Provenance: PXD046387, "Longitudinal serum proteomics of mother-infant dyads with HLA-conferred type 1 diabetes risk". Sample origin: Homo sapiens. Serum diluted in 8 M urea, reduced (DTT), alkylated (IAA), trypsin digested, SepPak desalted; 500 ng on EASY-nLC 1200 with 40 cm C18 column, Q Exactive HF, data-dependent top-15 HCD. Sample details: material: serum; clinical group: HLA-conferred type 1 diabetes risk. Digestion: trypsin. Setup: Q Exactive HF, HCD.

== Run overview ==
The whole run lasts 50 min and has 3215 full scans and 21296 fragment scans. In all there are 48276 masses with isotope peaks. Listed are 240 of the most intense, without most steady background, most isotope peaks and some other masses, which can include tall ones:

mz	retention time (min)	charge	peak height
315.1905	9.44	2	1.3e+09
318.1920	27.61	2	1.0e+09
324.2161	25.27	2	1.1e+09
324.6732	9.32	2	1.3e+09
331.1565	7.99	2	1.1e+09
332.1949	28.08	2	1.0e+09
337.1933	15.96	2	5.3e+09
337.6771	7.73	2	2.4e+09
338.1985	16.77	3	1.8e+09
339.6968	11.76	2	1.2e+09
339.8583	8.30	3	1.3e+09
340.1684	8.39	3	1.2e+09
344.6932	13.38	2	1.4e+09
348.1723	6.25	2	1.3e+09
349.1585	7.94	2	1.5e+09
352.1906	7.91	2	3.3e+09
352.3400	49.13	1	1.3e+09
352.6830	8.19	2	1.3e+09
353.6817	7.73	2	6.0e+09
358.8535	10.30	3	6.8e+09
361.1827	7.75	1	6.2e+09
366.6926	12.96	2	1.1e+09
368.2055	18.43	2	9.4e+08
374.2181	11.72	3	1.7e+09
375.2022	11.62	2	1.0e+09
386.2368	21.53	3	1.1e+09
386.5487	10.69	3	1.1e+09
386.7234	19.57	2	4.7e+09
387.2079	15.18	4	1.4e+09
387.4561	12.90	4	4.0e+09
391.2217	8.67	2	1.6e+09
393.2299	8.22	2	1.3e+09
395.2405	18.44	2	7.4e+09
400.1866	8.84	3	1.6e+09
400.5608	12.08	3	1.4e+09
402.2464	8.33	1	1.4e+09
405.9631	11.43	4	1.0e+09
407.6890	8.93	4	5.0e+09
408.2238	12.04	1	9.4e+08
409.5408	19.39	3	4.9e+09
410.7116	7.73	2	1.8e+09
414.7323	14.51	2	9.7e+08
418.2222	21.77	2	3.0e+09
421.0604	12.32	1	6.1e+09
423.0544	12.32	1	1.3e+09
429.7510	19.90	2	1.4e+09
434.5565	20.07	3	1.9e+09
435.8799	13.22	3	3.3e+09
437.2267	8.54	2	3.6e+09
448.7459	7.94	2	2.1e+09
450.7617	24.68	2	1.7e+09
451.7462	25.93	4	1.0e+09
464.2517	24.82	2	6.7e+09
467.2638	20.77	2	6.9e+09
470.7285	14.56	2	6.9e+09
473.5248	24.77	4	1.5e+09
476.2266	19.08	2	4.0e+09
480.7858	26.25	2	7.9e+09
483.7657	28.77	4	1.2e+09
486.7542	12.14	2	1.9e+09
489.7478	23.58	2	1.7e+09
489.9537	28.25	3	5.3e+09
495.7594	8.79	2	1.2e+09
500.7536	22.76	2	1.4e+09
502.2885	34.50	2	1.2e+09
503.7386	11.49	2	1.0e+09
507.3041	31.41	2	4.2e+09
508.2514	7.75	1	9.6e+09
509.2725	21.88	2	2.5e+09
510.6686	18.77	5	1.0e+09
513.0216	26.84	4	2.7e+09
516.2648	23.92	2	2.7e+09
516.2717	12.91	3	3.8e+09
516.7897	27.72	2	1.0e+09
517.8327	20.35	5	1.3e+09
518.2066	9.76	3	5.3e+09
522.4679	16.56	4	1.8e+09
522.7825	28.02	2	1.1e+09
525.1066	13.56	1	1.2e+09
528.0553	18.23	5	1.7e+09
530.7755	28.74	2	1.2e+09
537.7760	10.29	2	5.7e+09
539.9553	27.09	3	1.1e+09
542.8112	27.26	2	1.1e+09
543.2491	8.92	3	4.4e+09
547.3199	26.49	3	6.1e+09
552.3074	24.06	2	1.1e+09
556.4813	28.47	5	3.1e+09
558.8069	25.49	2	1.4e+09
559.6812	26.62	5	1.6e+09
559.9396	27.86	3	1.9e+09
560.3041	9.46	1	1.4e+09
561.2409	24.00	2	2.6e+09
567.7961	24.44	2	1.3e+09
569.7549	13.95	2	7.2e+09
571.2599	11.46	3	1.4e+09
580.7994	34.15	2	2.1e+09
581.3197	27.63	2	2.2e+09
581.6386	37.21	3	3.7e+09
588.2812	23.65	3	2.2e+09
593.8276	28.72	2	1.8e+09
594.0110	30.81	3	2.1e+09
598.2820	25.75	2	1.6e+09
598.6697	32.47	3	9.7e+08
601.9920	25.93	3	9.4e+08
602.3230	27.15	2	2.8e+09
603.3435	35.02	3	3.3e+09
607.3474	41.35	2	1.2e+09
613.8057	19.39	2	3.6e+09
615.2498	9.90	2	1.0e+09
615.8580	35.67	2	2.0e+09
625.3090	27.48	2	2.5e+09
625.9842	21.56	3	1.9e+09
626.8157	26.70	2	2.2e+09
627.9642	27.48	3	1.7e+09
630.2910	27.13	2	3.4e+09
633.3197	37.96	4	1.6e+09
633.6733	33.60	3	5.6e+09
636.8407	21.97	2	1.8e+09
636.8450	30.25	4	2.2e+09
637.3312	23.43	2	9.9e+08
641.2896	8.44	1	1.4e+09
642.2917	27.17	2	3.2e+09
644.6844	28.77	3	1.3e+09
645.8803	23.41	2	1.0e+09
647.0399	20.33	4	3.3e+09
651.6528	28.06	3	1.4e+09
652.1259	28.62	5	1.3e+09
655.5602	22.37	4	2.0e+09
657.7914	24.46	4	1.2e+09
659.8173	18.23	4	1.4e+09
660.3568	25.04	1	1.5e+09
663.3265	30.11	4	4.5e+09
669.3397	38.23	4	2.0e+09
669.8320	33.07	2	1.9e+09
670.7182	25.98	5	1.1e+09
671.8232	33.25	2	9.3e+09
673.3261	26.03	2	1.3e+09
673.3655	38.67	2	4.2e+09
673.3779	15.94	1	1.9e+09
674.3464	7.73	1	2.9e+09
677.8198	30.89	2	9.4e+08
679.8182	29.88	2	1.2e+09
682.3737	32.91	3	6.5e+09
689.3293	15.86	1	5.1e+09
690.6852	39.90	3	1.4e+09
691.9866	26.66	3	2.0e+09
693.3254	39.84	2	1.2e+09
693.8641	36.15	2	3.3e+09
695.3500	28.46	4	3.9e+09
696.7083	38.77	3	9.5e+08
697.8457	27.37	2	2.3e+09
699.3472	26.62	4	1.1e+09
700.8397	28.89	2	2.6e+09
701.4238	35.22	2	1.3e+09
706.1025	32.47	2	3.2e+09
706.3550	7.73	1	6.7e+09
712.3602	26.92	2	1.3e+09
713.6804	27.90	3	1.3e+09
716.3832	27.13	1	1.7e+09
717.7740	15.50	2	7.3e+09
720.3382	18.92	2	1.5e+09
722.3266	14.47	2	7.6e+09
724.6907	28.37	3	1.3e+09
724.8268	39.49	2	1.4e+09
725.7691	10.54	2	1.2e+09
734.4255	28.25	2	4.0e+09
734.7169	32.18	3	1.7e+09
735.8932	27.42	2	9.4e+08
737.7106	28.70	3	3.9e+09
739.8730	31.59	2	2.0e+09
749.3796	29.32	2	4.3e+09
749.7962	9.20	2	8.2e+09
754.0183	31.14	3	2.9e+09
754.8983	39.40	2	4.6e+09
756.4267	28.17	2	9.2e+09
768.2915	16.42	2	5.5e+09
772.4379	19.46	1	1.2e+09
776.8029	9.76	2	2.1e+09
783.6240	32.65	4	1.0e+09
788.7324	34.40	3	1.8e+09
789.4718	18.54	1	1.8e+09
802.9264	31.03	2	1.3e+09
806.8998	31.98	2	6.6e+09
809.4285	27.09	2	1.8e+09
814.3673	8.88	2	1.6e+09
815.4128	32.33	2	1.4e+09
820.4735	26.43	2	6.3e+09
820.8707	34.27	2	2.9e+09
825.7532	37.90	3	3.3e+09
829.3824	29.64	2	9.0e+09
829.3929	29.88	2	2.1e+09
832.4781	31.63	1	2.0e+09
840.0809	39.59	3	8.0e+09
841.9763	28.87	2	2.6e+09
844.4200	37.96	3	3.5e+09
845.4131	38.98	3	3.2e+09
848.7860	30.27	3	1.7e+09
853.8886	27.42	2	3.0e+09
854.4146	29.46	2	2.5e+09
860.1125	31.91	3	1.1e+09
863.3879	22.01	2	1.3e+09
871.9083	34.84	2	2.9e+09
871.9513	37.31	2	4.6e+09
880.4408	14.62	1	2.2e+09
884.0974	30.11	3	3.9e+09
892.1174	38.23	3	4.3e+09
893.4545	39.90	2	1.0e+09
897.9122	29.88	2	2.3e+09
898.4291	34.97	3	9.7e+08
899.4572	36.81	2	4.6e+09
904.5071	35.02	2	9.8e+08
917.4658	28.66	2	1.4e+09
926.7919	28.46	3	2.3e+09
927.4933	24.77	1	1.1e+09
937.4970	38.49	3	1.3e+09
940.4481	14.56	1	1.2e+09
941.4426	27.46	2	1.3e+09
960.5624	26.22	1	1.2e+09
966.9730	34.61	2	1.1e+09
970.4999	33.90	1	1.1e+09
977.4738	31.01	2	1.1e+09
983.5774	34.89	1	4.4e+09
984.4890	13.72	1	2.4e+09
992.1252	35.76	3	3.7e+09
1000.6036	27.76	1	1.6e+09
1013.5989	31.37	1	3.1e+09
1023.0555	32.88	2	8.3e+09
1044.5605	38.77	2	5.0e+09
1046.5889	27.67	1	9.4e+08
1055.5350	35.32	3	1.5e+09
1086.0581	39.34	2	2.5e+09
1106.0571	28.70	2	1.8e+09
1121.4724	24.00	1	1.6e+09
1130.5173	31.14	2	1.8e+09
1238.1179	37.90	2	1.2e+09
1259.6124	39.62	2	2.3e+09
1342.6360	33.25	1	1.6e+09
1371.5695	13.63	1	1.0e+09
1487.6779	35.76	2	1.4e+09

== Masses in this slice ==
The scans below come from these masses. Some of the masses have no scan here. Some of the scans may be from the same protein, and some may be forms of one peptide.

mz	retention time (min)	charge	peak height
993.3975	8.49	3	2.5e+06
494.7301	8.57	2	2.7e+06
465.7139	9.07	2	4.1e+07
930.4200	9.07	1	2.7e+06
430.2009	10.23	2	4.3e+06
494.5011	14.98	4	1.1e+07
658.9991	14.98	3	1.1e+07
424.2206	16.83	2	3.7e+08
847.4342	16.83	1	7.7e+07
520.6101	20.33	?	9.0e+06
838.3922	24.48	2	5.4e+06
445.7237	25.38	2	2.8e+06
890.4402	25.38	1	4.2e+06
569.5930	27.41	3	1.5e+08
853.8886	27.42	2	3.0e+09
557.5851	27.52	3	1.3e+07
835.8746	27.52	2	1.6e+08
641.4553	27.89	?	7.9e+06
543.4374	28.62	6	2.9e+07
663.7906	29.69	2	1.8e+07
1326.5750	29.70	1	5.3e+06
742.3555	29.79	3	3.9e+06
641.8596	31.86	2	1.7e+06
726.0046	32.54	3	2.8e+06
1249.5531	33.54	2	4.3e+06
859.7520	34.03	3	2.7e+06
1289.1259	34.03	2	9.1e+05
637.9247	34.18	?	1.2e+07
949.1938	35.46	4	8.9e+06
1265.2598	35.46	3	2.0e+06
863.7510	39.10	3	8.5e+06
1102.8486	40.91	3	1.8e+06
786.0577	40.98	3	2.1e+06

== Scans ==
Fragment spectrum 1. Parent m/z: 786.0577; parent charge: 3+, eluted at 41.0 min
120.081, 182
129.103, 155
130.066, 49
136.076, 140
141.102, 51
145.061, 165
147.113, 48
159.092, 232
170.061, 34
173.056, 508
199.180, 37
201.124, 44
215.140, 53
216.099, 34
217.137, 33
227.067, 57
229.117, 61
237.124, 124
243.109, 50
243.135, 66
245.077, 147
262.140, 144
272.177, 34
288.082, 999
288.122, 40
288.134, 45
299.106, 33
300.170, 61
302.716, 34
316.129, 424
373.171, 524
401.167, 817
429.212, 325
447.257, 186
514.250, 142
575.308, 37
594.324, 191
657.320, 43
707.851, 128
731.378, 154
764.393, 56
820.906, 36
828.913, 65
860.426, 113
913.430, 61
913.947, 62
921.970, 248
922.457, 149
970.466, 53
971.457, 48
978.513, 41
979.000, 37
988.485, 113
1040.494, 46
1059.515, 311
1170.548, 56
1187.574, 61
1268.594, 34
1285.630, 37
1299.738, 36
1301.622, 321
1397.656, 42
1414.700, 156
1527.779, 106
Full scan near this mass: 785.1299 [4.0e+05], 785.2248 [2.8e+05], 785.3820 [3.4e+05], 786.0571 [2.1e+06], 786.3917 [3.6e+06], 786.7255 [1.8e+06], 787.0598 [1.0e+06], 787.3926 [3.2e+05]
Best match: (carb)-EDLIWELLNQAQEHFGKDK (confidence 90%)
From: Serotransferrin (TF, P02787)
Identified fragments:
147.113 y1
262.140 y2
447.257 y4
594.324 y5
731.378 y6
860.426 y7
988.485 y8
1059.515 y9
1187.574 y10
1301.622 y11
1414.700 y12
707.851 y12²⁺
1527.779 y13
764.393 y13²⁺
828.913 y14²⁺
921.970 y15²⁺
978.513 y16²⁺
173.056 b1
288.082 b2
401.167 b3
514.250 b4
129.103 y1-H2O
970.466 y8-H2O
971.457 y8-NH3
1170.548 y10-NH3
145.061 a1
373.171 a3
201.124 int(DL-CO)
215.140 int(EL-CO)
229.117 int(DL)
243.109 int(NQ)
243.135 int(EL)
272.177 int(IW-CO)
288.134 int(WE-CO)
300.170 int(IW)
316.129 int(WE)
429.212 int(IWE)
120.081 immonium F
159.092 immonium W

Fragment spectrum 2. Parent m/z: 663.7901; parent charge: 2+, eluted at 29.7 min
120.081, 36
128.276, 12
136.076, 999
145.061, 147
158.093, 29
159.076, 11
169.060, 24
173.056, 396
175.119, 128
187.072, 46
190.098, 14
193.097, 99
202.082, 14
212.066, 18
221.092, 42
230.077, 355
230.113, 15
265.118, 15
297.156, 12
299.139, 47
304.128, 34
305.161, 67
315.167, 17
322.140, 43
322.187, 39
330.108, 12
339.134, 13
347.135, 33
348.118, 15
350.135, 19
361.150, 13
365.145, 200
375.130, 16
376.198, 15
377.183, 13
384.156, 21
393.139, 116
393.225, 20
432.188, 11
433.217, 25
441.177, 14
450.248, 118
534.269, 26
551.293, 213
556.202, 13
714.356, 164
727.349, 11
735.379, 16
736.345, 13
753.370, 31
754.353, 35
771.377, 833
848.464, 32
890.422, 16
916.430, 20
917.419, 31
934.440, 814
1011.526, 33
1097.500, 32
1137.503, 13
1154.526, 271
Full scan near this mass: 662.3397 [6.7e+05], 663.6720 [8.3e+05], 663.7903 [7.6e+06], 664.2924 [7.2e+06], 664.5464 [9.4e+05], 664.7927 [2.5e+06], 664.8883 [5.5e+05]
Best match: (carb)-EGYYGYTGAFR (confidence 90%)
From: Serotransferrin (TF, P02787)
Identified fragments:
175.119 y1
322.187 y2
393.225 y3
450.248 y4
551.293 y5
714.356 y6
771.377 y7
934.440 y8
1097.500 y9
1154.526 y10
173.056 b1
230.077 b2
393.139 b3
556.202 b4
158.093 y1-NH3
305.161 y2-NH3
376.198 y3-NH3
433.217 y4-NH3
534.269 y5-NH3
753.370 y7-H2O
754.353 y7-NH3
916.430 y8-H2O
917.419 y8-NH3
1137.503 y10-NH3
212.066 b2-H2O
375.130 b3-H2O
145.061 a1
202.082 a2
365.145 a3
159.076 int(TG)
193.097 int(GY-CO)
221.092 int(GY)
230.113 int(TGA)
265.118 int(YT)
304.128 int(GYT-H2O)
322.140 int(GYT)
377.183 int(TGAF)
384.156 int(GYY)
441.177 int(GYYG)
120.081 immonium F
136.076 immonium Y

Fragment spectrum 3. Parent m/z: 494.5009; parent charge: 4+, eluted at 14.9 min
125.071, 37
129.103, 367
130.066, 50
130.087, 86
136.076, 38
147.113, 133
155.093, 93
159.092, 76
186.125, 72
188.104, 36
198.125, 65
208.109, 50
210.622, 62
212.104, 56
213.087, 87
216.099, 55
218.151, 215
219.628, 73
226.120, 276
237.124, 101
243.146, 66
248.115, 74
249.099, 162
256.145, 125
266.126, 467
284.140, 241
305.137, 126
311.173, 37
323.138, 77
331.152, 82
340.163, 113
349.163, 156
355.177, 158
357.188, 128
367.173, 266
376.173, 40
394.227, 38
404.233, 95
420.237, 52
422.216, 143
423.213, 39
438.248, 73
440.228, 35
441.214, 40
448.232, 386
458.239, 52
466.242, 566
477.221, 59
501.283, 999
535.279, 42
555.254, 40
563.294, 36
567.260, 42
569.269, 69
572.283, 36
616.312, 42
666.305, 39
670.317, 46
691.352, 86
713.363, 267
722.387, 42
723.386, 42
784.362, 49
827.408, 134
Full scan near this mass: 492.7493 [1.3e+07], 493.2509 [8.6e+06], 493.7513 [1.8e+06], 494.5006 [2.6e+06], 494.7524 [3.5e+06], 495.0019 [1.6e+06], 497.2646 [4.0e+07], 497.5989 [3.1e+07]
Best match: HQTVPQNTGGKNPDPWAK (confidence 99%)
From: Serotransferrin (TF, P02787)
Identified fragments:
147.113 y1
218.151 y2
404.233 y3
501.283 y4
616.312 y5
713.363 y6
357.188 y6²⁺
827.408 y7
535.279 y10²⁺
266.126 b2
367.173 b3
466.242 b4
563.294 b5
691.352 b6
129.103 y1-H2O
130.087 y1-NH3
248.115 b2-H2O
249.099 b2-NH3
349.163 b3-H2O
448.232 b4-H2O
438.248 a4
186.125 int(GK)
188.104 int(NT-CO)
198.125 int(PQ-CO)
212.104 int(NP)
213.087 int(PD)
216.099 int(NT)
226.120 int(PQ)
243.146 int(KN)
256.145 int(PW-CO)
284.140 int(PW)
340.163 int(PQN)
355.177 int(PWA)
441.214 int(PQNT)
555.254 int(PQNTGG)
567.260 int(PDPWA)
159.092 immonium W

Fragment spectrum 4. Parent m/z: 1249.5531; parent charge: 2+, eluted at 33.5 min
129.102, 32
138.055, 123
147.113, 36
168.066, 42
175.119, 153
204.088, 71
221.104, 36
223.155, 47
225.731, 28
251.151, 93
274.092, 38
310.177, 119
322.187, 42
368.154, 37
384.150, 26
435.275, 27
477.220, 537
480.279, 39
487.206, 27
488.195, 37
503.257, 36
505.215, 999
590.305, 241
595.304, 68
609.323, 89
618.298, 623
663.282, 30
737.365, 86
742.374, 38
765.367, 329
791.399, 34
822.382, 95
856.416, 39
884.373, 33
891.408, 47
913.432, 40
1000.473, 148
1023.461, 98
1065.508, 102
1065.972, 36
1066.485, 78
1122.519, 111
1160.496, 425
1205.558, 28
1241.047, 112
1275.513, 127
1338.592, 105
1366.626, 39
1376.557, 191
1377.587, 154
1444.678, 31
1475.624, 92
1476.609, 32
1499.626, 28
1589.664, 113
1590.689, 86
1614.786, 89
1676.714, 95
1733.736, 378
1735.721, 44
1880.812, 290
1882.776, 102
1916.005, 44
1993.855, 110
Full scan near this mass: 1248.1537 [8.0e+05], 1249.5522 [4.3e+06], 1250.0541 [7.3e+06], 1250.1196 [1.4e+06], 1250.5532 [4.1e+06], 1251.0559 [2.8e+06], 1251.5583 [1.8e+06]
Best match: (pyro)-QQQHLFGSNVTDC(cam)SGNFC(cam)LFR (confidence 99%)
From: Serotransferrin (TF, P02787)
Identified fragments:
175.119 y1
322.187 y2
435.275 y3
595.304 y4
742.374 y5
856.416 y6
913.432 y7
1000.473 y8
1160.496 y9
1275.513 y10
1376.557 y11
1475.624 y12
1589.664 y13
1676.714 y14
1733.736 y15
1880.812 y16
1993.855 y17
1065.972 y18²⁺
368.154 b3
505.215 b4
618.298 b5
765.367 b6
822.382 b7
1023.461 b9
1122.519 b10
1338.592 b12
487.206 b4-H2O
488.195 b4-NH3
891.408 b8-H2O
1205.558 b11-H2O
477.220 a4
590.305 a5
1241.047 prec-NH3²⁺
223.155 int(HL-CO)
251.151 int(HL)

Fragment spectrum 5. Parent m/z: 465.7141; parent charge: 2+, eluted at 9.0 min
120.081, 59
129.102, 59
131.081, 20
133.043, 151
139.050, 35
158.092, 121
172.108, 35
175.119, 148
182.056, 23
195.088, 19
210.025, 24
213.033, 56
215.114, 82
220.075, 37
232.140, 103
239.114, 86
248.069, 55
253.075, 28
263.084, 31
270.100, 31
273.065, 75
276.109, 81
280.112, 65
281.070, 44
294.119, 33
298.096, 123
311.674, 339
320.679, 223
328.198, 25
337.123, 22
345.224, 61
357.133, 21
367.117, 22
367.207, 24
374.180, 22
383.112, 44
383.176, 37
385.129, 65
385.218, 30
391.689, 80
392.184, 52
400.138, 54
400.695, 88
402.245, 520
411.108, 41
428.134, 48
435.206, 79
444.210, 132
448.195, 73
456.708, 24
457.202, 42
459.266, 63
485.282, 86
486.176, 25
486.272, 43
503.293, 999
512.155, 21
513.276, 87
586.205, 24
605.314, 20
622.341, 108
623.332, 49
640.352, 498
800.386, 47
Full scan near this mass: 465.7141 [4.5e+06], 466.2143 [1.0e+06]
Best match: (carb)-SC(cam)HTGLGR (confidence 90%)
From: Serotransferrin (TF, P02787)
Identified fragments:
175.119 y1
232.140 y2
345.224 y3
402.245 y4
503.293 y5
640.352 y6
320.679 y6²⁺
800.386 y7
400.695 y7²⁺
428.134 b3
586.205 b5
158.092 y1-NH3
215.114 y2-NH3
328.198 y3-NH3
385.218 y4-NH3
485.282 y5-H2O
622.341 y6-H2O
311.674 y6-H2O²⁺
391.689 y7-H2O²⁺
392.184 y7-NH3²⁺
273.065 b2-H2O
263.084 a2
400.138 a3
456.708 prec-H2O²⁺
457.202 prec-NH3²⁺
239.114 int(HT)
270.100 int(C(cam)H-CO)
298.096 int(C(cam)H)
133.043 immonium C(cam)

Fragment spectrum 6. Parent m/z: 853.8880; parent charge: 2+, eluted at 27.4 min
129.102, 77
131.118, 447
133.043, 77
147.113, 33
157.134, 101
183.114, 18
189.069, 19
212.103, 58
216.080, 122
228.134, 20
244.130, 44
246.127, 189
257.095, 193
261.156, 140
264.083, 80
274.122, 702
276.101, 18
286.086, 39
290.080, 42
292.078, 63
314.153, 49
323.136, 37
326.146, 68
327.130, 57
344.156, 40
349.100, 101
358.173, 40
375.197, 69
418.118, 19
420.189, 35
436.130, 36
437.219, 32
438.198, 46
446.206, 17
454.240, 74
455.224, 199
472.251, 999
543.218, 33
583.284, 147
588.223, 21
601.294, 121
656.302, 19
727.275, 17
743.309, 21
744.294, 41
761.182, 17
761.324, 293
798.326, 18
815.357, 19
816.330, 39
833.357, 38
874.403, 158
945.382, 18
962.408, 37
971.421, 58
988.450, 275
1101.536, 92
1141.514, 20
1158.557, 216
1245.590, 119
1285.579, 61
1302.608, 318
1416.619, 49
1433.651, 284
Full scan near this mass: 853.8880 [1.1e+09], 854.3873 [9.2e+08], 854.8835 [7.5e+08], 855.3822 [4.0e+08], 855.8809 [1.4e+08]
Best match: LC(cam)MGSGLNLC(cam)EPNNK (confidence 99%)
From: Serotransferrin (TF, P02787)
Identified fragments:
147.113 y1
261.156 y2
375.197 y3
472.251 y4
601.294 y5
761.324 y6
874.403 y7
988.450 y8
1101.536 y9
1158.557 y10
1245.590 y11
1302.608 y12
1433.651 y13
274.122 b2
833.357 b8
129.102 y1-H2O
244.130 y2-NH3
358.173 y3-NH3
454.240 y4-H2O
455.224 y4-NH3
583.284 y5-H2O
743.309 y6-H2O
744.294 y6-NH3
971.421 y8-NH3
1285.579 y12-NH3
1416.619 y13-NH3
588.223 b6-H2O
815.357 b8-H2O
816.330 b8-NH3
246.127 a2
189.069 int(MG)
212.103 int(PN)
228.134 int(LN)
264.083 int(C(cam)M-CO)
276.101 int(MGS)
290.080 int(C(cam)E)
292.078 int(C(cam)M)
326.146 int(PNN)
349.100 int(C(cam)MG)
436.130 int(C(cam)MGS)
133.043 immonium C(cam)

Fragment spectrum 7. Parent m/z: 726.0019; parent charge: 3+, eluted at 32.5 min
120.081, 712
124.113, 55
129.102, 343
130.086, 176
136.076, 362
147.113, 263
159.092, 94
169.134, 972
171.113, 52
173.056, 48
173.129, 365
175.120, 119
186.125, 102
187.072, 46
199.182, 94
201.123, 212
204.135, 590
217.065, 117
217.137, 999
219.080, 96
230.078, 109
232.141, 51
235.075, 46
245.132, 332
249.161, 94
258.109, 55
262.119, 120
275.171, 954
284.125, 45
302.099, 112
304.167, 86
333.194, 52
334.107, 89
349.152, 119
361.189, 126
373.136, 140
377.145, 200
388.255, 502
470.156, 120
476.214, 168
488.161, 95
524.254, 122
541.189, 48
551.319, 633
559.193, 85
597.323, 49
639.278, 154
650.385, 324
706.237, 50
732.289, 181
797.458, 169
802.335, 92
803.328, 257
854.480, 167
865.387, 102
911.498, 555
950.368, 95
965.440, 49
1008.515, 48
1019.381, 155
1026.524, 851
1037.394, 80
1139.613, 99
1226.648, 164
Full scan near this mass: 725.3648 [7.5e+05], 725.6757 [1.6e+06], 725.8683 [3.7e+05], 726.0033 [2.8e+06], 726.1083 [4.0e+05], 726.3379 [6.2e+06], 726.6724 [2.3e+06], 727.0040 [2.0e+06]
Best match: IMN(deam)GEADAM(ox)SLDGGFVYIAGK (confidence 90%)
From: Serotransferrin (TF, P02787)
Identified fragments:
147.113 y1
204.135 y2
275.171 y3
388.255 y4
551.319 y5
650.385 y6
797.458 y7
854.480 y8
911.498 y9
1026.524 y10
1139.613 y11
1226.648 y12
245.132 b2
732.289 b7
803.328 b8
950.368 b9
1037.394 b10
129.102 y1-H2O
130.086 y1-NH3
186.125 y2-H2O
1008.515 y10-H2O
1019.381 b10-H2O
217.137 a2
173.056 int(N(deam)G)
173.129 int(SL-CO)
187.072 int(GE)
201.123 int(SL)
217.065 int(M(ox)S-H2O)
219.080 int(AM(ox))
230.078 int(DGG)
235.075 int(M(ox)S)
258.109 int(GEA)
262.119 int(GGF)
302.099 int(N(deam)GE)
304.167 int(GFV)
334.107 int(DAM(ox))
361.189 int(GGFV)
373.136 int(N(deam)GEA)
377.145 int(DGGF)
120.081 immonium F
136.076 immonium Y

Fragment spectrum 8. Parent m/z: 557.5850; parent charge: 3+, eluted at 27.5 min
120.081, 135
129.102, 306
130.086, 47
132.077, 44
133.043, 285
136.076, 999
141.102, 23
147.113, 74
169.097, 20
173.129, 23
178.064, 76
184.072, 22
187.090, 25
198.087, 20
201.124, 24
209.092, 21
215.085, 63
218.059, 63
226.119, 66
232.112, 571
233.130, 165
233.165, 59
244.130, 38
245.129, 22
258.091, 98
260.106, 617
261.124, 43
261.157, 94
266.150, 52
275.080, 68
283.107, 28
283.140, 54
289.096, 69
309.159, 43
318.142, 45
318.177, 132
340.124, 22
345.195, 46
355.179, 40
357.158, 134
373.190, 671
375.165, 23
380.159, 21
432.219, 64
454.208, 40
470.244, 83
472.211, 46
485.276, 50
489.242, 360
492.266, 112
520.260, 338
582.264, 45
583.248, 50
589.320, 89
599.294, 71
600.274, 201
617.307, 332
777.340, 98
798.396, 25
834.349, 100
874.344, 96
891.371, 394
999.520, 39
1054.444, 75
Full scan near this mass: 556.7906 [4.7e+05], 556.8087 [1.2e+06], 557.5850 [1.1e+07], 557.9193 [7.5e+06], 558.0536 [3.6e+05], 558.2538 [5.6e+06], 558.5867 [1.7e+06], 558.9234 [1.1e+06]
Best match: C(cam)VLFPYGGC(cam)QGNGNK (confidence 99%)
From: Protein AMBP (AMBP, P02760)
Identified fragments:
147.113 y1
261.157 y2
318.177 y3
432.219 y4
489.242 y5
245.129 y5²⁺
309.159 y6²⁺
777.340 y7
834.349 y8
891.371 y9
260.106 b2
373.190 b3
520.260 b4
617.307 b5
1054.444 b9
129.102 y1-H2O
130.086 y1-NH3
244.130 y2-NH3
472.211 y5-NH3
600.274 y6-NH3
874.344 y9-NH3
355.179 b3-H2O
599.294 b5-H2O
133.043 a1
232.112 a2
345.195 a3
492.266 a4
589.320 a5
218.059 int(GC(cam))
233.130 int(PY-CO)
261.124 int(PY)
275.080 int(GGC(cam))
289.096 int(C(cam)Q)
318.142 int(PYG)
375.165 int(PYGG)
120.081 immonium F
136.076 immonium Y

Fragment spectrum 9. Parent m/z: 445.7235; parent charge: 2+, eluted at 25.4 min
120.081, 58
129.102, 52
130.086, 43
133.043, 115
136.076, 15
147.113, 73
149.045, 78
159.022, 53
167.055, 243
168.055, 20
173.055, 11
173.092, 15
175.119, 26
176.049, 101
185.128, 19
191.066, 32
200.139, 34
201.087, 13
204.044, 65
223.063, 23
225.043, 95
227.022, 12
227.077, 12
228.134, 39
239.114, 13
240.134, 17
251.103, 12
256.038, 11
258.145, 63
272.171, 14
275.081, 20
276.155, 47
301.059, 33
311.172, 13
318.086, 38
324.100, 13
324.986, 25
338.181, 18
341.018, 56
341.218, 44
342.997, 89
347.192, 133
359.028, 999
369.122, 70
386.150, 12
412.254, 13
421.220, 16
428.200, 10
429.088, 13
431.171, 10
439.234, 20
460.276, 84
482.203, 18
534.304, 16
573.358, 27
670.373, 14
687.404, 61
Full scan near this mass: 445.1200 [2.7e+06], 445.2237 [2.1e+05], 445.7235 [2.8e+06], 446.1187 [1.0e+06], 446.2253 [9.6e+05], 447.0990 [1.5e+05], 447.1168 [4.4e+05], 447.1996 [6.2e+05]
Best match: (carb)-C(cam)NLLAEK (confidence 90%)
From: Alpha-2-HS-glycoprotein (AHSG, P02765)
Identified fragments:
147.113 y1
276.155 y2
347.192 y3
460.276 y4
573.358 y5
687.404 y6
204.044 b1
318.086 b2
431.171 b3
129.102 y1-H2O
130.086 y1-NH3
258.145 y2-H2O
670.373 y6-NH3
301.059 b2-NH3
176.049 a1
341.218 int(NLL)
412.254 int(NLLA)
133.043 immonium C(cam)

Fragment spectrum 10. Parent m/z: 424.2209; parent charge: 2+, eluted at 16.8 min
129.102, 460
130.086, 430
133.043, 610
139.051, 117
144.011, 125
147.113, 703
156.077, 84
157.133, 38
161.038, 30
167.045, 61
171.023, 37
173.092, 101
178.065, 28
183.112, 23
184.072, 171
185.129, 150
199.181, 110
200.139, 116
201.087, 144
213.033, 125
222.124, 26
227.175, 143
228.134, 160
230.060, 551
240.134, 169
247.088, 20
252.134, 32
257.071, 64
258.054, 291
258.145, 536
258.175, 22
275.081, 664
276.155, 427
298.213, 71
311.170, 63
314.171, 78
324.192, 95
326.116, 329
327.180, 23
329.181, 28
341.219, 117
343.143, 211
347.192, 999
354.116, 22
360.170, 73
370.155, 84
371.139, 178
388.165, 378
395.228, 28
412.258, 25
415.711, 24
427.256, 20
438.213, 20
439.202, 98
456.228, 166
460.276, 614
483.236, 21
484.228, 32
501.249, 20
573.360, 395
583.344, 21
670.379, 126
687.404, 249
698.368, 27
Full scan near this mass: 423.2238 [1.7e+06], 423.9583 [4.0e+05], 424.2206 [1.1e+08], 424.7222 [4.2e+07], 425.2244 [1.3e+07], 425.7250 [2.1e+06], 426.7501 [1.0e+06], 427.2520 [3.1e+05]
Relative to scan 9, this peptide measures about 43.01 Da lighter. Recurring here: that scan's y1, y2, y3, y4, y5 and y6. Moved by the same mass: that scan's b2 to 275.081, b3 to 388.165.
Best match: C(cam)NLLAEK (confidence 99%)
From: Alpha-2-HS-glycoprotein (AHSG, P02765)
Identified fragments:
147.113 y1
276.155 y2
347.192 y3
460.276 y4
573.360 y5
687.404 y6
275.081 b2
388.165 b3
501.249 b4
129.102 y1-H2O
130.086 y1-NH3
258.145 y2-H2O
329.181 y3-H2O
670.379 y6-NH3
257.071 b2-H2O
258.054 b2-NH3
370.155 b3-H2O
371.139 b3-NH3
483.236 b4-H2O
133.043 a1
247.088 a2
360.170 a3
415.711 prec-NH3²⁺
157.133 int(LA-CO)
173.092 int(AE-CO)
185.129 int(LA)
199.181 int(LL-CO)
200.139 int(NL-CO)
201.087 int(AE)
227.175 int(LL)
228.134 int(NL)
298.213 int(LLA)
314.171 int(LAE)
341.219 int(NLL)
412.258 int(NLLA)
427.256 int(LLAE)

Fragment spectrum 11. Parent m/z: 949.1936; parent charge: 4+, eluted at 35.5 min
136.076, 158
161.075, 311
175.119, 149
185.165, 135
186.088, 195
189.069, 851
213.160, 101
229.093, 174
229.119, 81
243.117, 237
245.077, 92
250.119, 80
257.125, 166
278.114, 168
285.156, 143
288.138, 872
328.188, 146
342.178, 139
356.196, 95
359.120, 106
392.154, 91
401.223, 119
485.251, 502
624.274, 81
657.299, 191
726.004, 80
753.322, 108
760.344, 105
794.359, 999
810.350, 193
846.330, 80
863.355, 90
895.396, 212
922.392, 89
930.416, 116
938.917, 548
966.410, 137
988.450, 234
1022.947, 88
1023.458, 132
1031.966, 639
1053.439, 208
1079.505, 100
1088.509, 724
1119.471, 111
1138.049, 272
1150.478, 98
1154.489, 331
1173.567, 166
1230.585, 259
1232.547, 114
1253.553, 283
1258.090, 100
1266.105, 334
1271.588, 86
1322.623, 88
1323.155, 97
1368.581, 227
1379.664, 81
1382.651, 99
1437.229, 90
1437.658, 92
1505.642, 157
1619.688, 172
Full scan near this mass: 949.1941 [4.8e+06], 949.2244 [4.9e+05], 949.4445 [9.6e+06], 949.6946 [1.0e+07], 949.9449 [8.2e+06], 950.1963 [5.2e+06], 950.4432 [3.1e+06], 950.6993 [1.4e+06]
Best match: GMVLDENYNNLANAVISVSGINHDVTSGDHGDYFR (confidence 99%)
From: Carboxypeptidase N catalytic chain (CPN1, P15169)
Identified fragments:
175.119 y1
485.251 y3
657.299 y5
794.359 y6
966.410 y8
1053.439 y9
1154.489 y10
1253.553 y11
1368.581 y12
1505.642 y13
753.322 y13²⁺
1619.688 y14
810.350 y14²⁺
895.396 y16²⁺
938.917 y17²⁺
988.450 y18²⁺
1031.966 y19²⁺
1088.509 y20²⁺
726.004 y20³⁺
1138.049 y21²⁺
1173.567 y22²⁺
1230.585 y23²⁺
1266.105 y24²⁺
1379.664 y26²⁺
189.069 b2
288.138 b3
401.223 b4
922.392 b8
1150.478 b10
1023.458 y19-NH3²⁺
1079.505 y20-H2O²⁺
161.075 a2
185.165 int(VL-CO)
186.088 int(AN)
213.160 int(VL)
229.093 int(NN)
229.119 int(LD)
245.077 int(DE)
250.119 int(NY-CO)
257.125 int(ANA)
278.114 int(NY)
285.156 int(NAV)
328.188 int(VLD)
342.178 int(NNL)
356.196 int(ANAV)
359.120 int(DEN)
392.154 int(NYN)
136.076 immonium Y

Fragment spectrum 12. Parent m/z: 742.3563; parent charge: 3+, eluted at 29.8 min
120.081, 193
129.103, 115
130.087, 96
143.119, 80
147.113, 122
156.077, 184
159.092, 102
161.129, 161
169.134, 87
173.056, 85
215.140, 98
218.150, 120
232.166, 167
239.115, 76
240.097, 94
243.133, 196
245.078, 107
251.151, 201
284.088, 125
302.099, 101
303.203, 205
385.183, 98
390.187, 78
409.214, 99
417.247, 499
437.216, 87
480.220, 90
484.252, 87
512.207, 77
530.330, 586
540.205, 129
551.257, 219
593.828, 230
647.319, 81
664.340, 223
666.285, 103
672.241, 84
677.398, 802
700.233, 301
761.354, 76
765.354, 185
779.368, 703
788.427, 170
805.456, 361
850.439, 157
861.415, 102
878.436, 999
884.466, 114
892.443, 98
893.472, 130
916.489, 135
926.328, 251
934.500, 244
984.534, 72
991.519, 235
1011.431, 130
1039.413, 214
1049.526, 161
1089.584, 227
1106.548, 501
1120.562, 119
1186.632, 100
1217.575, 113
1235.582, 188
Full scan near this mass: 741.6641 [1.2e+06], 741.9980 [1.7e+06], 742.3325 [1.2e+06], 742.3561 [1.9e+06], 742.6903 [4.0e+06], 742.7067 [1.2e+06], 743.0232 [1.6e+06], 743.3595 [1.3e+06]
Best match: SDAEHC(cam)PELPPVDNSIFVAK (confidence 90%)
From: C4b-binding protein beta chain (C4BPB, P20851)
Identified fragments:
147.113 y1
218.150 y2
893.472 y8
1089.584 y10
1186.632 y11
593.828 y11²⁺
540.205 b5
700.233 b6
926.328 b8
1039.413 b9
129.103 y1-H2O
130.087 y1-NH3
512.207 a5
672.241 a6
120.081 immonium F

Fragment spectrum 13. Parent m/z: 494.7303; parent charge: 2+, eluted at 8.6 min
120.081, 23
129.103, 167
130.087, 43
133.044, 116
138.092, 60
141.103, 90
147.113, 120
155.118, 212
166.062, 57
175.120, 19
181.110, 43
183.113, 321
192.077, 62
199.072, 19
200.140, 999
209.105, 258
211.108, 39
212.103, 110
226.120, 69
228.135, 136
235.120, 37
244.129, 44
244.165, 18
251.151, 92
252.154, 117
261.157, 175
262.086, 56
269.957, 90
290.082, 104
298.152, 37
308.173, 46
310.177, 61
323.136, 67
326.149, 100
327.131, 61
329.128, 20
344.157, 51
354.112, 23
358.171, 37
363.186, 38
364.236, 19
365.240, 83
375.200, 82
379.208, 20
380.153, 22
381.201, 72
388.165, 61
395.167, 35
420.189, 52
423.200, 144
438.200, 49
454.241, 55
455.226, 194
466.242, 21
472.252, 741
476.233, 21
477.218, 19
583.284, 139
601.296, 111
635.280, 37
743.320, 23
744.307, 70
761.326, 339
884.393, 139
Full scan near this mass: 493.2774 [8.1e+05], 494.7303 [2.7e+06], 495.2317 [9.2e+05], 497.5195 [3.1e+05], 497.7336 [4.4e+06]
Relative to scan 6, the neutral mass is about 718.32 Da lighter. Recurring here: that scan's y1, y2, y3, y4, y5 and y6.
Best match: NLC(cam)EPNNK (confidence 99%)
From: Serotransferrin (TF, P02787)
Identified fragments:
147.113 y1
261.157 y2
375.200 y3
472.252 y4
601.296 y5
761.326 y6
228.135 b2
388.165 b3
129.103 y1-H2O
130.087 y1-NH3
244.129 y2-NH3
358.171 y3-NH3
454.241 y4-H2O
455.226 y4-NH3
583.284 y5-H2O
743.320 y6-H2O
744.307 y6-NH3
211.108 b2-NH3
200.140 a2
212.103 int(PN)
262.086 int(C(cam)E-CO)
290.082 int(C(cam)E)
326.149 int(PNN)
133.044 immonium C(cam)

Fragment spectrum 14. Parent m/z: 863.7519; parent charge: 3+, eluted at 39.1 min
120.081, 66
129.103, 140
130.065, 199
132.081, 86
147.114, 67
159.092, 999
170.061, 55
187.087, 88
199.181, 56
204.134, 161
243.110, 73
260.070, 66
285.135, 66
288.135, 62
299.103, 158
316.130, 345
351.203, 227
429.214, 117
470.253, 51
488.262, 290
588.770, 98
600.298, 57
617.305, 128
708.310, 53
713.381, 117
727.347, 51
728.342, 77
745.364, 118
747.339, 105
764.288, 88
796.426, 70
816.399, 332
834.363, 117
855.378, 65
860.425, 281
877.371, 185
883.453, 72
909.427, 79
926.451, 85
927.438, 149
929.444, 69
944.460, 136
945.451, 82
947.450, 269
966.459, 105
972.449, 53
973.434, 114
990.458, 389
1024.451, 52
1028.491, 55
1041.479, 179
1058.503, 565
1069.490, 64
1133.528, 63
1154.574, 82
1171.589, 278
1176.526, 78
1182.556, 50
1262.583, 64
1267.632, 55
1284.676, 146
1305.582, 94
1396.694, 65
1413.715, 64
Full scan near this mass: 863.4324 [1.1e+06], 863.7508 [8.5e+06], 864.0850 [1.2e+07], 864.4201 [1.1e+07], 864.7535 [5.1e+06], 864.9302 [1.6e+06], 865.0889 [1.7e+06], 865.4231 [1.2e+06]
Best match: (carb)-SM(ox)GGKEDLIWELLNQAQEHFGK (confidence 90%)
From: Serotransferrin (TF, P02787)
Identified fragments:
147.114 y1
204.134 y2
351.203 y3
488.262 y4
617.305 y5
745.364 y6
816.399 y7
944.460 y8
1058.503 y9
1171.589 y10
1284.676 y11
1413.715 y12
764.288 b7
877.371 b8
990.458 b9
588.770 b10²⁺
1305.582 b11
129.103 y1-H2O
470.253 y4-H2O
727.347 y6-H2O
728.342 y6-NH3
926.451 y8-H2O
927.438 y8-NH3
1041.479 y9-NH3
1396.694 y12-NH3
260.070 b2-H2O
316.130 b6-H2O²⁺
972.449 b9-H2O
973.434 b9-NH3
243.110 int(NQ)
285.135 int(HF)
429.214 int(IWE)
120.081 immonium F
159.092 immonium W

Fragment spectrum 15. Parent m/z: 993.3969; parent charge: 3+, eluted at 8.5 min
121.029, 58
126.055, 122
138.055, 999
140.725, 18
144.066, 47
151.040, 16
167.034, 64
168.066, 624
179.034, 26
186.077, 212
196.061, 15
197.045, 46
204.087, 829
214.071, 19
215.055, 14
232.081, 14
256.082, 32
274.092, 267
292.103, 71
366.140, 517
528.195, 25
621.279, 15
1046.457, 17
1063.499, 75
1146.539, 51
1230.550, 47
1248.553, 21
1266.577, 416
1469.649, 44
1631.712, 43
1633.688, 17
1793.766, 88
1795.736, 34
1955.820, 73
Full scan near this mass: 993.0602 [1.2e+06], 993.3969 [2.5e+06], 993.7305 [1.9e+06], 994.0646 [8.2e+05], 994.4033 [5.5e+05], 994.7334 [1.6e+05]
Best match: no peptide assigned

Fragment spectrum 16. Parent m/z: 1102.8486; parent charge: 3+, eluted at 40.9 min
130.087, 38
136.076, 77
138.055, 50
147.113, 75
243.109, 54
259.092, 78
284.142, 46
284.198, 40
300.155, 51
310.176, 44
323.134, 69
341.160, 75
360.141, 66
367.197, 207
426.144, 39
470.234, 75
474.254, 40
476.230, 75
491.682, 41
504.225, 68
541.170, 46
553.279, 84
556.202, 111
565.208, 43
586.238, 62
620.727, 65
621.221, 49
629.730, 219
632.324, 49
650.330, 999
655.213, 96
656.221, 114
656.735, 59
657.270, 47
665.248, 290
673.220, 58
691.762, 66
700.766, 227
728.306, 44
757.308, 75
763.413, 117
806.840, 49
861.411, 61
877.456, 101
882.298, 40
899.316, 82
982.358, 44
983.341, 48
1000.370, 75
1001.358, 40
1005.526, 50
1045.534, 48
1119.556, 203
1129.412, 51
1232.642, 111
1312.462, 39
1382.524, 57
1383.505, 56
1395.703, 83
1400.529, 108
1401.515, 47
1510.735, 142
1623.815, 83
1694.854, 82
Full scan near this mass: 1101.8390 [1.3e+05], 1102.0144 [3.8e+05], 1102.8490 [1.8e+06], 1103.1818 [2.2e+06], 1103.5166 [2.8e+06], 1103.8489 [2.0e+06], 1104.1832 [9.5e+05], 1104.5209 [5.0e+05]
Best match: QPNCDDPETEEAALVAIDYINQNLPWGYK (confidence 99%)
From: Alpha-2-HS-glycoprotein (AHSG, P02765)
Identified fragments:
147.113 y1
310.176 y2
367.197 y3
553.279 y4
650.330 y5
763.413 y6
877.456 y7
1005.526 y8
1119.556 y9
1232.642 y10
1395.703 y11
1510.735 y12
1623.815 y13
1694.854 y14
673.220 b6
899.316 b8
1000.370 b9
1129.412 b10
1400.529 b13
130.087 y1-NH3
323.134 b3-NH3
426.144 b4-NH3
541.170 b5-NH3
655.213 b6-H2O
882.298 b8-NH3
982.358 b9-H2O
983.341 b9-NH3
1312.462 b12-NH3
1382.524 b13-H2O
1383.505 b13-NH3
243.109 int(NQ)
259.092 int(EE)
284.142 int(PW)
284.198 int(ALV)
300.155 int(AID)
341.160 int(PWG)
360.141 int(ETE)
470.234 int(INQN)
504.225 int(PWGY)
586.238 int(PETEE)
657.270 int(PETEEA)
136.076 immonium Y

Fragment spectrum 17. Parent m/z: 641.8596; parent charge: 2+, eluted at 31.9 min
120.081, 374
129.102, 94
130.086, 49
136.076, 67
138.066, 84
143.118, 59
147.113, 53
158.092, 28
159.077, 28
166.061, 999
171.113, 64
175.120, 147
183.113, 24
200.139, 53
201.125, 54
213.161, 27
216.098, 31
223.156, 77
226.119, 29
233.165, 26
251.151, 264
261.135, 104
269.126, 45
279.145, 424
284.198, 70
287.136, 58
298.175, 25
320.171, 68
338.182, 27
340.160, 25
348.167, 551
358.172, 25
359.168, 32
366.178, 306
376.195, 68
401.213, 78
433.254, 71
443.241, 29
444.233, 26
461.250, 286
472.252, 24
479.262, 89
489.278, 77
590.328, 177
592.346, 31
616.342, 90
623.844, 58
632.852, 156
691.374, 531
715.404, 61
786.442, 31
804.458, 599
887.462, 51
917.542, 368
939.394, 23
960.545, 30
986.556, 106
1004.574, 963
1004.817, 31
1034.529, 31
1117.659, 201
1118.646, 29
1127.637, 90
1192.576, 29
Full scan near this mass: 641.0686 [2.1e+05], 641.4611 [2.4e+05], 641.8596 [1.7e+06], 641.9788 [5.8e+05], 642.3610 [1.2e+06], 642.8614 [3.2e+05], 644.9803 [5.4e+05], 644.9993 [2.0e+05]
Best match: (fo)-HLSLLTTLSNR (confidence 90%)
From: Vitamin D-binding protein (GC, P02774)
Identified fragments:
175.120 y1
376.195 y3
489.278 y4
590.328 y5
691.374 y6
804.458 y7
917.542 y8
1004.574 y9
1117.659 y10
166.061 b1
279.145 b2
366.178 b3
479.262 b4
592.346 b5
158.092 y1-NH3
359.168 y3-NH3
472.252 y4-NH3
786.442 y7-H2O
986.556 y9-H2O
261.135 b2-H2O
348.167 b3-H2O
461.250 b4-H2O
138.066 a1
251.151 a2
338.182 a3
632.852 prec-H2O²⁺
183.113 int(LS-H2O)
201.125 int(LS)

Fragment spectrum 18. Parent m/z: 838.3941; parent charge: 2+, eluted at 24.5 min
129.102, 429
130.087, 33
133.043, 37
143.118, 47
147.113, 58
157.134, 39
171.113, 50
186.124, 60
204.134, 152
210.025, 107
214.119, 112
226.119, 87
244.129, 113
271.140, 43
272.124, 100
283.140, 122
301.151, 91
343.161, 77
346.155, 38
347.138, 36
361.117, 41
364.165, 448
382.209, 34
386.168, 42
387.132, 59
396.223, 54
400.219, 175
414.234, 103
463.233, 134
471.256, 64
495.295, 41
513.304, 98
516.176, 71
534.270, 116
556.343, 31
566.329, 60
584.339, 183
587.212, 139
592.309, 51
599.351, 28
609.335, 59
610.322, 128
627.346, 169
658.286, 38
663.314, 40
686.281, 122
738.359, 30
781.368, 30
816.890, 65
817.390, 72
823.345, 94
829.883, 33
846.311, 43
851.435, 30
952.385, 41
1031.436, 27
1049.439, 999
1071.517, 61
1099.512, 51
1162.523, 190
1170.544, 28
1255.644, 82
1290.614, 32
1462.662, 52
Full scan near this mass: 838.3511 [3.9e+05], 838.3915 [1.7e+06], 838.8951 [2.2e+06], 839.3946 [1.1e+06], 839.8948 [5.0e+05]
Best match: unassigned

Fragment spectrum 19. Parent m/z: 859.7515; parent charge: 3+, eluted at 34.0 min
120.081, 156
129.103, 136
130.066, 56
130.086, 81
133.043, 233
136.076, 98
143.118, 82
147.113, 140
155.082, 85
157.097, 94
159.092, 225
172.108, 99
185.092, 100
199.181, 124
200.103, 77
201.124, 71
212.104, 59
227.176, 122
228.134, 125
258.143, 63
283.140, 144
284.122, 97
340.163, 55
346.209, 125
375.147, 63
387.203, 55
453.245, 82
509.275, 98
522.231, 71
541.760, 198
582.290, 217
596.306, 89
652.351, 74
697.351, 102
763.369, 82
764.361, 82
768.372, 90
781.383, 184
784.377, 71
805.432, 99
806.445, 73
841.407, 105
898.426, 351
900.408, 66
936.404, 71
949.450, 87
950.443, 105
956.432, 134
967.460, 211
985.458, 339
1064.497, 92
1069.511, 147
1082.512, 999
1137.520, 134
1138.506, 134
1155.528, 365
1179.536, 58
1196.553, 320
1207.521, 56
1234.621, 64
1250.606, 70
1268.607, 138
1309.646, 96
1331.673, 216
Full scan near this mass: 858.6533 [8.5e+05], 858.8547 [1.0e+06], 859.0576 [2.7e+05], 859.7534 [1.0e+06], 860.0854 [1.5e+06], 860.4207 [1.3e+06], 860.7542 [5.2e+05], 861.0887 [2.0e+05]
Best match: QAPGQGLEWMGIINPSGGSTSYAQK (confidence 99%)
From: Immunoglobulin heavy variable 1-46 (IGHV1-46, P01743)
Identified fragments:
147.113 y1
346.209 y3
509.275 y4
596.306 y5
697.351 y6
784.377 y7
841.407 y8
898.426 y9
985.458 y10
1082.512 y11
541.760 y11²⁺
1196.553 y12
1309.646 y13
200.103 b2
781.383 b8
967.460 b9
1155.528 b11
1268.607 b12
129.103 y1-H2O
130.086 y1-NH3
258.143 y2-NH3
1064.497 y11-H2O
1179.536 y12-NH3
522.231 b6-NH3
763.369 b8-H2O
764.361 b8-NH3
949.450 b9-H2O
950.443 b9-NH3
1137.520 b11-H2O
1138.506 b11-NH3
1250.606 b12-H2O
172.108 a2
155.082 int(PG)
157.097 int(PS-CO)
185.092 int(PS)
199.181 int(II-CO)
212.104 int(NP)
227.176 int(II)
228.134 int(IN)
283.140 int(PGQ)
340.163 int(PGQG)
375.147 int(WMG)
453.245 int(PGQGL)
582.290 int(PGQGLE)
136.076 immonium Y
159.092 immonium W

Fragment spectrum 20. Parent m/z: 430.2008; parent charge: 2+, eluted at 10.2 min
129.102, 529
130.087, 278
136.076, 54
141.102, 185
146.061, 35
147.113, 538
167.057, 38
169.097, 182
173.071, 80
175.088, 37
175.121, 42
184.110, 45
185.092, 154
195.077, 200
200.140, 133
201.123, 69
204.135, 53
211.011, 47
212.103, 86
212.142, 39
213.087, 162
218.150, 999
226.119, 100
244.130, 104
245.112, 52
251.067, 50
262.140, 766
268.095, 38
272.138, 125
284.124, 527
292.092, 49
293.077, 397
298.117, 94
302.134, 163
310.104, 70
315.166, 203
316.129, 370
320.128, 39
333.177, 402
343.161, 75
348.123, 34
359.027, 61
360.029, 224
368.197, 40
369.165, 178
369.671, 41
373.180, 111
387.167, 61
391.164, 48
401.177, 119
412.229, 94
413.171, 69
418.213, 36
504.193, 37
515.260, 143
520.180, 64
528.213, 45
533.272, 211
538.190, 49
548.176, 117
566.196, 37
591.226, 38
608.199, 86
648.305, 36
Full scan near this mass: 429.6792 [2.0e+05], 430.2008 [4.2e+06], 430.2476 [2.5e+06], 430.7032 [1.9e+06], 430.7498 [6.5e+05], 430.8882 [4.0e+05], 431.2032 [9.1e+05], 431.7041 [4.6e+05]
Best match: NPDPW(diox)AK (confidence 90%)
From: Serotransferrin (TF, P02787)
Identified fragments:
147.113 y1
218.150 y2
533.272 y4
648.305 y5
373.180 y6²⁺
212.103 b2
129.102 y1-H2O
130.087 y1-NH3
200.140 y2-H2O
201.123 y2-NH3
515.260 y4-H2O
195.077 b2-NH3
310.104 b3-NH3
184.110 a2
387.167 int(PW(diox)A)
528.213 int(PDPW(diox))

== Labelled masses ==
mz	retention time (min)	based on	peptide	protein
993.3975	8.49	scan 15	unassigned	-
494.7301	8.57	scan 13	NLC(cam)EPNNK	TF
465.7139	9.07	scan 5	(carb)-SC(cam)HTGLGR	TF
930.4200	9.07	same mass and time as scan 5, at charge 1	(carb)-SC(cam)HTGLGR	TF
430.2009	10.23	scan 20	NPDPW(diox)AK	TF
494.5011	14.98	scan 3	HQTVPQNTGGKNPDPWAK	TF
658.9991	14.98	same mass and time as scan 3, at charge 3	HQTVPQNTGGKNPDPWAK	TF
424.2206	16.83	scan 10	C(cam)NLLAEK	AHSG
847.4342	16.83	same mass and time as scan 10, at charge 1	C(cam)NLLAEK	AHSG
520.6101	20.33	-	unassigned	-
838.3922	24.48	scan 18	unassigned	-
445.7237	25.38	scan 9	(carb)-C(cam)NLLAEK	AHSG
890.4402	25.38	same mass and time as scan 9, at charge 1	(carb)-C(cam)NLLAEK	AHSG
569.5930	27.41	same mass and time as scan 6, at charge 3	LC(cam)MGSGLNLC(cam)EPNNK	TF
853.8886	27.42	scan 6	LC(cam)MGSGLNLC(cam)EPNNK	TF
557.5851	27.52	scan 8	C(cam)VLFPYGGC(cam)QGNGNK	AMBP
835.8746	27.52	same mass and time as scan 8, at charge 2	C(cam)VLFPYGGC(cam)QGNGNK	AMBP
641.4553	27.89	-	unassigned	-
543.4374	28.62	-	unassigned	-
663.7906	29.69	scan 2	(carb)-EGYYGYTGAFR	TF
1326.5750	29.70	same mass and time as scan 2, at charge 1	(carb)-EGYYGYTGAFR	TF
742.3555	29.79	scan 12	SDAEHC(cam)PELPPVDNSIFVAK	C4BPB
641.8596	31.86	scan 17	(fo)-HLSLLTTLSNR	GC
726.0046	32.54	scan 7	IMN(deam)GEADAM(ox)SLDGGFVYIAGK	TF
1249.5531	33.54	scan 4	(pyro)-QQQHLFGSNVTDC(cam)SGNFC(cam)LFR	TF
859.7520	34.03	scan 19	QAPGQGLEWMGIINPSGGSTSYAQK	IGHV1-46
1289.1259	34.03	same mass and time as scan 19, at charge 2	QAPGQGLEWMGIINPSGGSTSYAQK	IGHV1-46
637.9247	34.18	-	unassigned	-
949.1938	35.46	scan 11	GMVLDENYNNLANAVISVSGINHDVTSGDHGDYFR	CPN1
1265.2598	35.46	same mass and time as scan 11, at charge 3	GMVLDENYNNLANAVISVSGINHDVTSGDHGDYFR	CPN1
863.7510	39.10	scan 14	(carb)-SM(ox)GGKEDLIWELLNQAQEHFGK	TF
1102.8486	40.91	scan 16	QPNCDDPETEEAALVAIDYINQNLPWGYK	AHSG
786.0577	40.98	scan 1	(carb)-EDLIWELLNQAQEHFGKDK	TF

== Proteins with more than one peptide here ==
- Scans 1, 2, 3, 4, 5, 6, 7, 13, 14 and 20: 10 peptides of Serotransferrin (TF, P02787). These scans cover residues 136-143, 274-297, 400-420, 516-541, 554-571 and 622-642 of its 698 residues.
- Scans 9, 10 and 16: 2 peptides of Alpha-2-HS-glycoprotein (AHSG, P02765). These scans cover residues 29-57 and 219-225 of its 367 residues.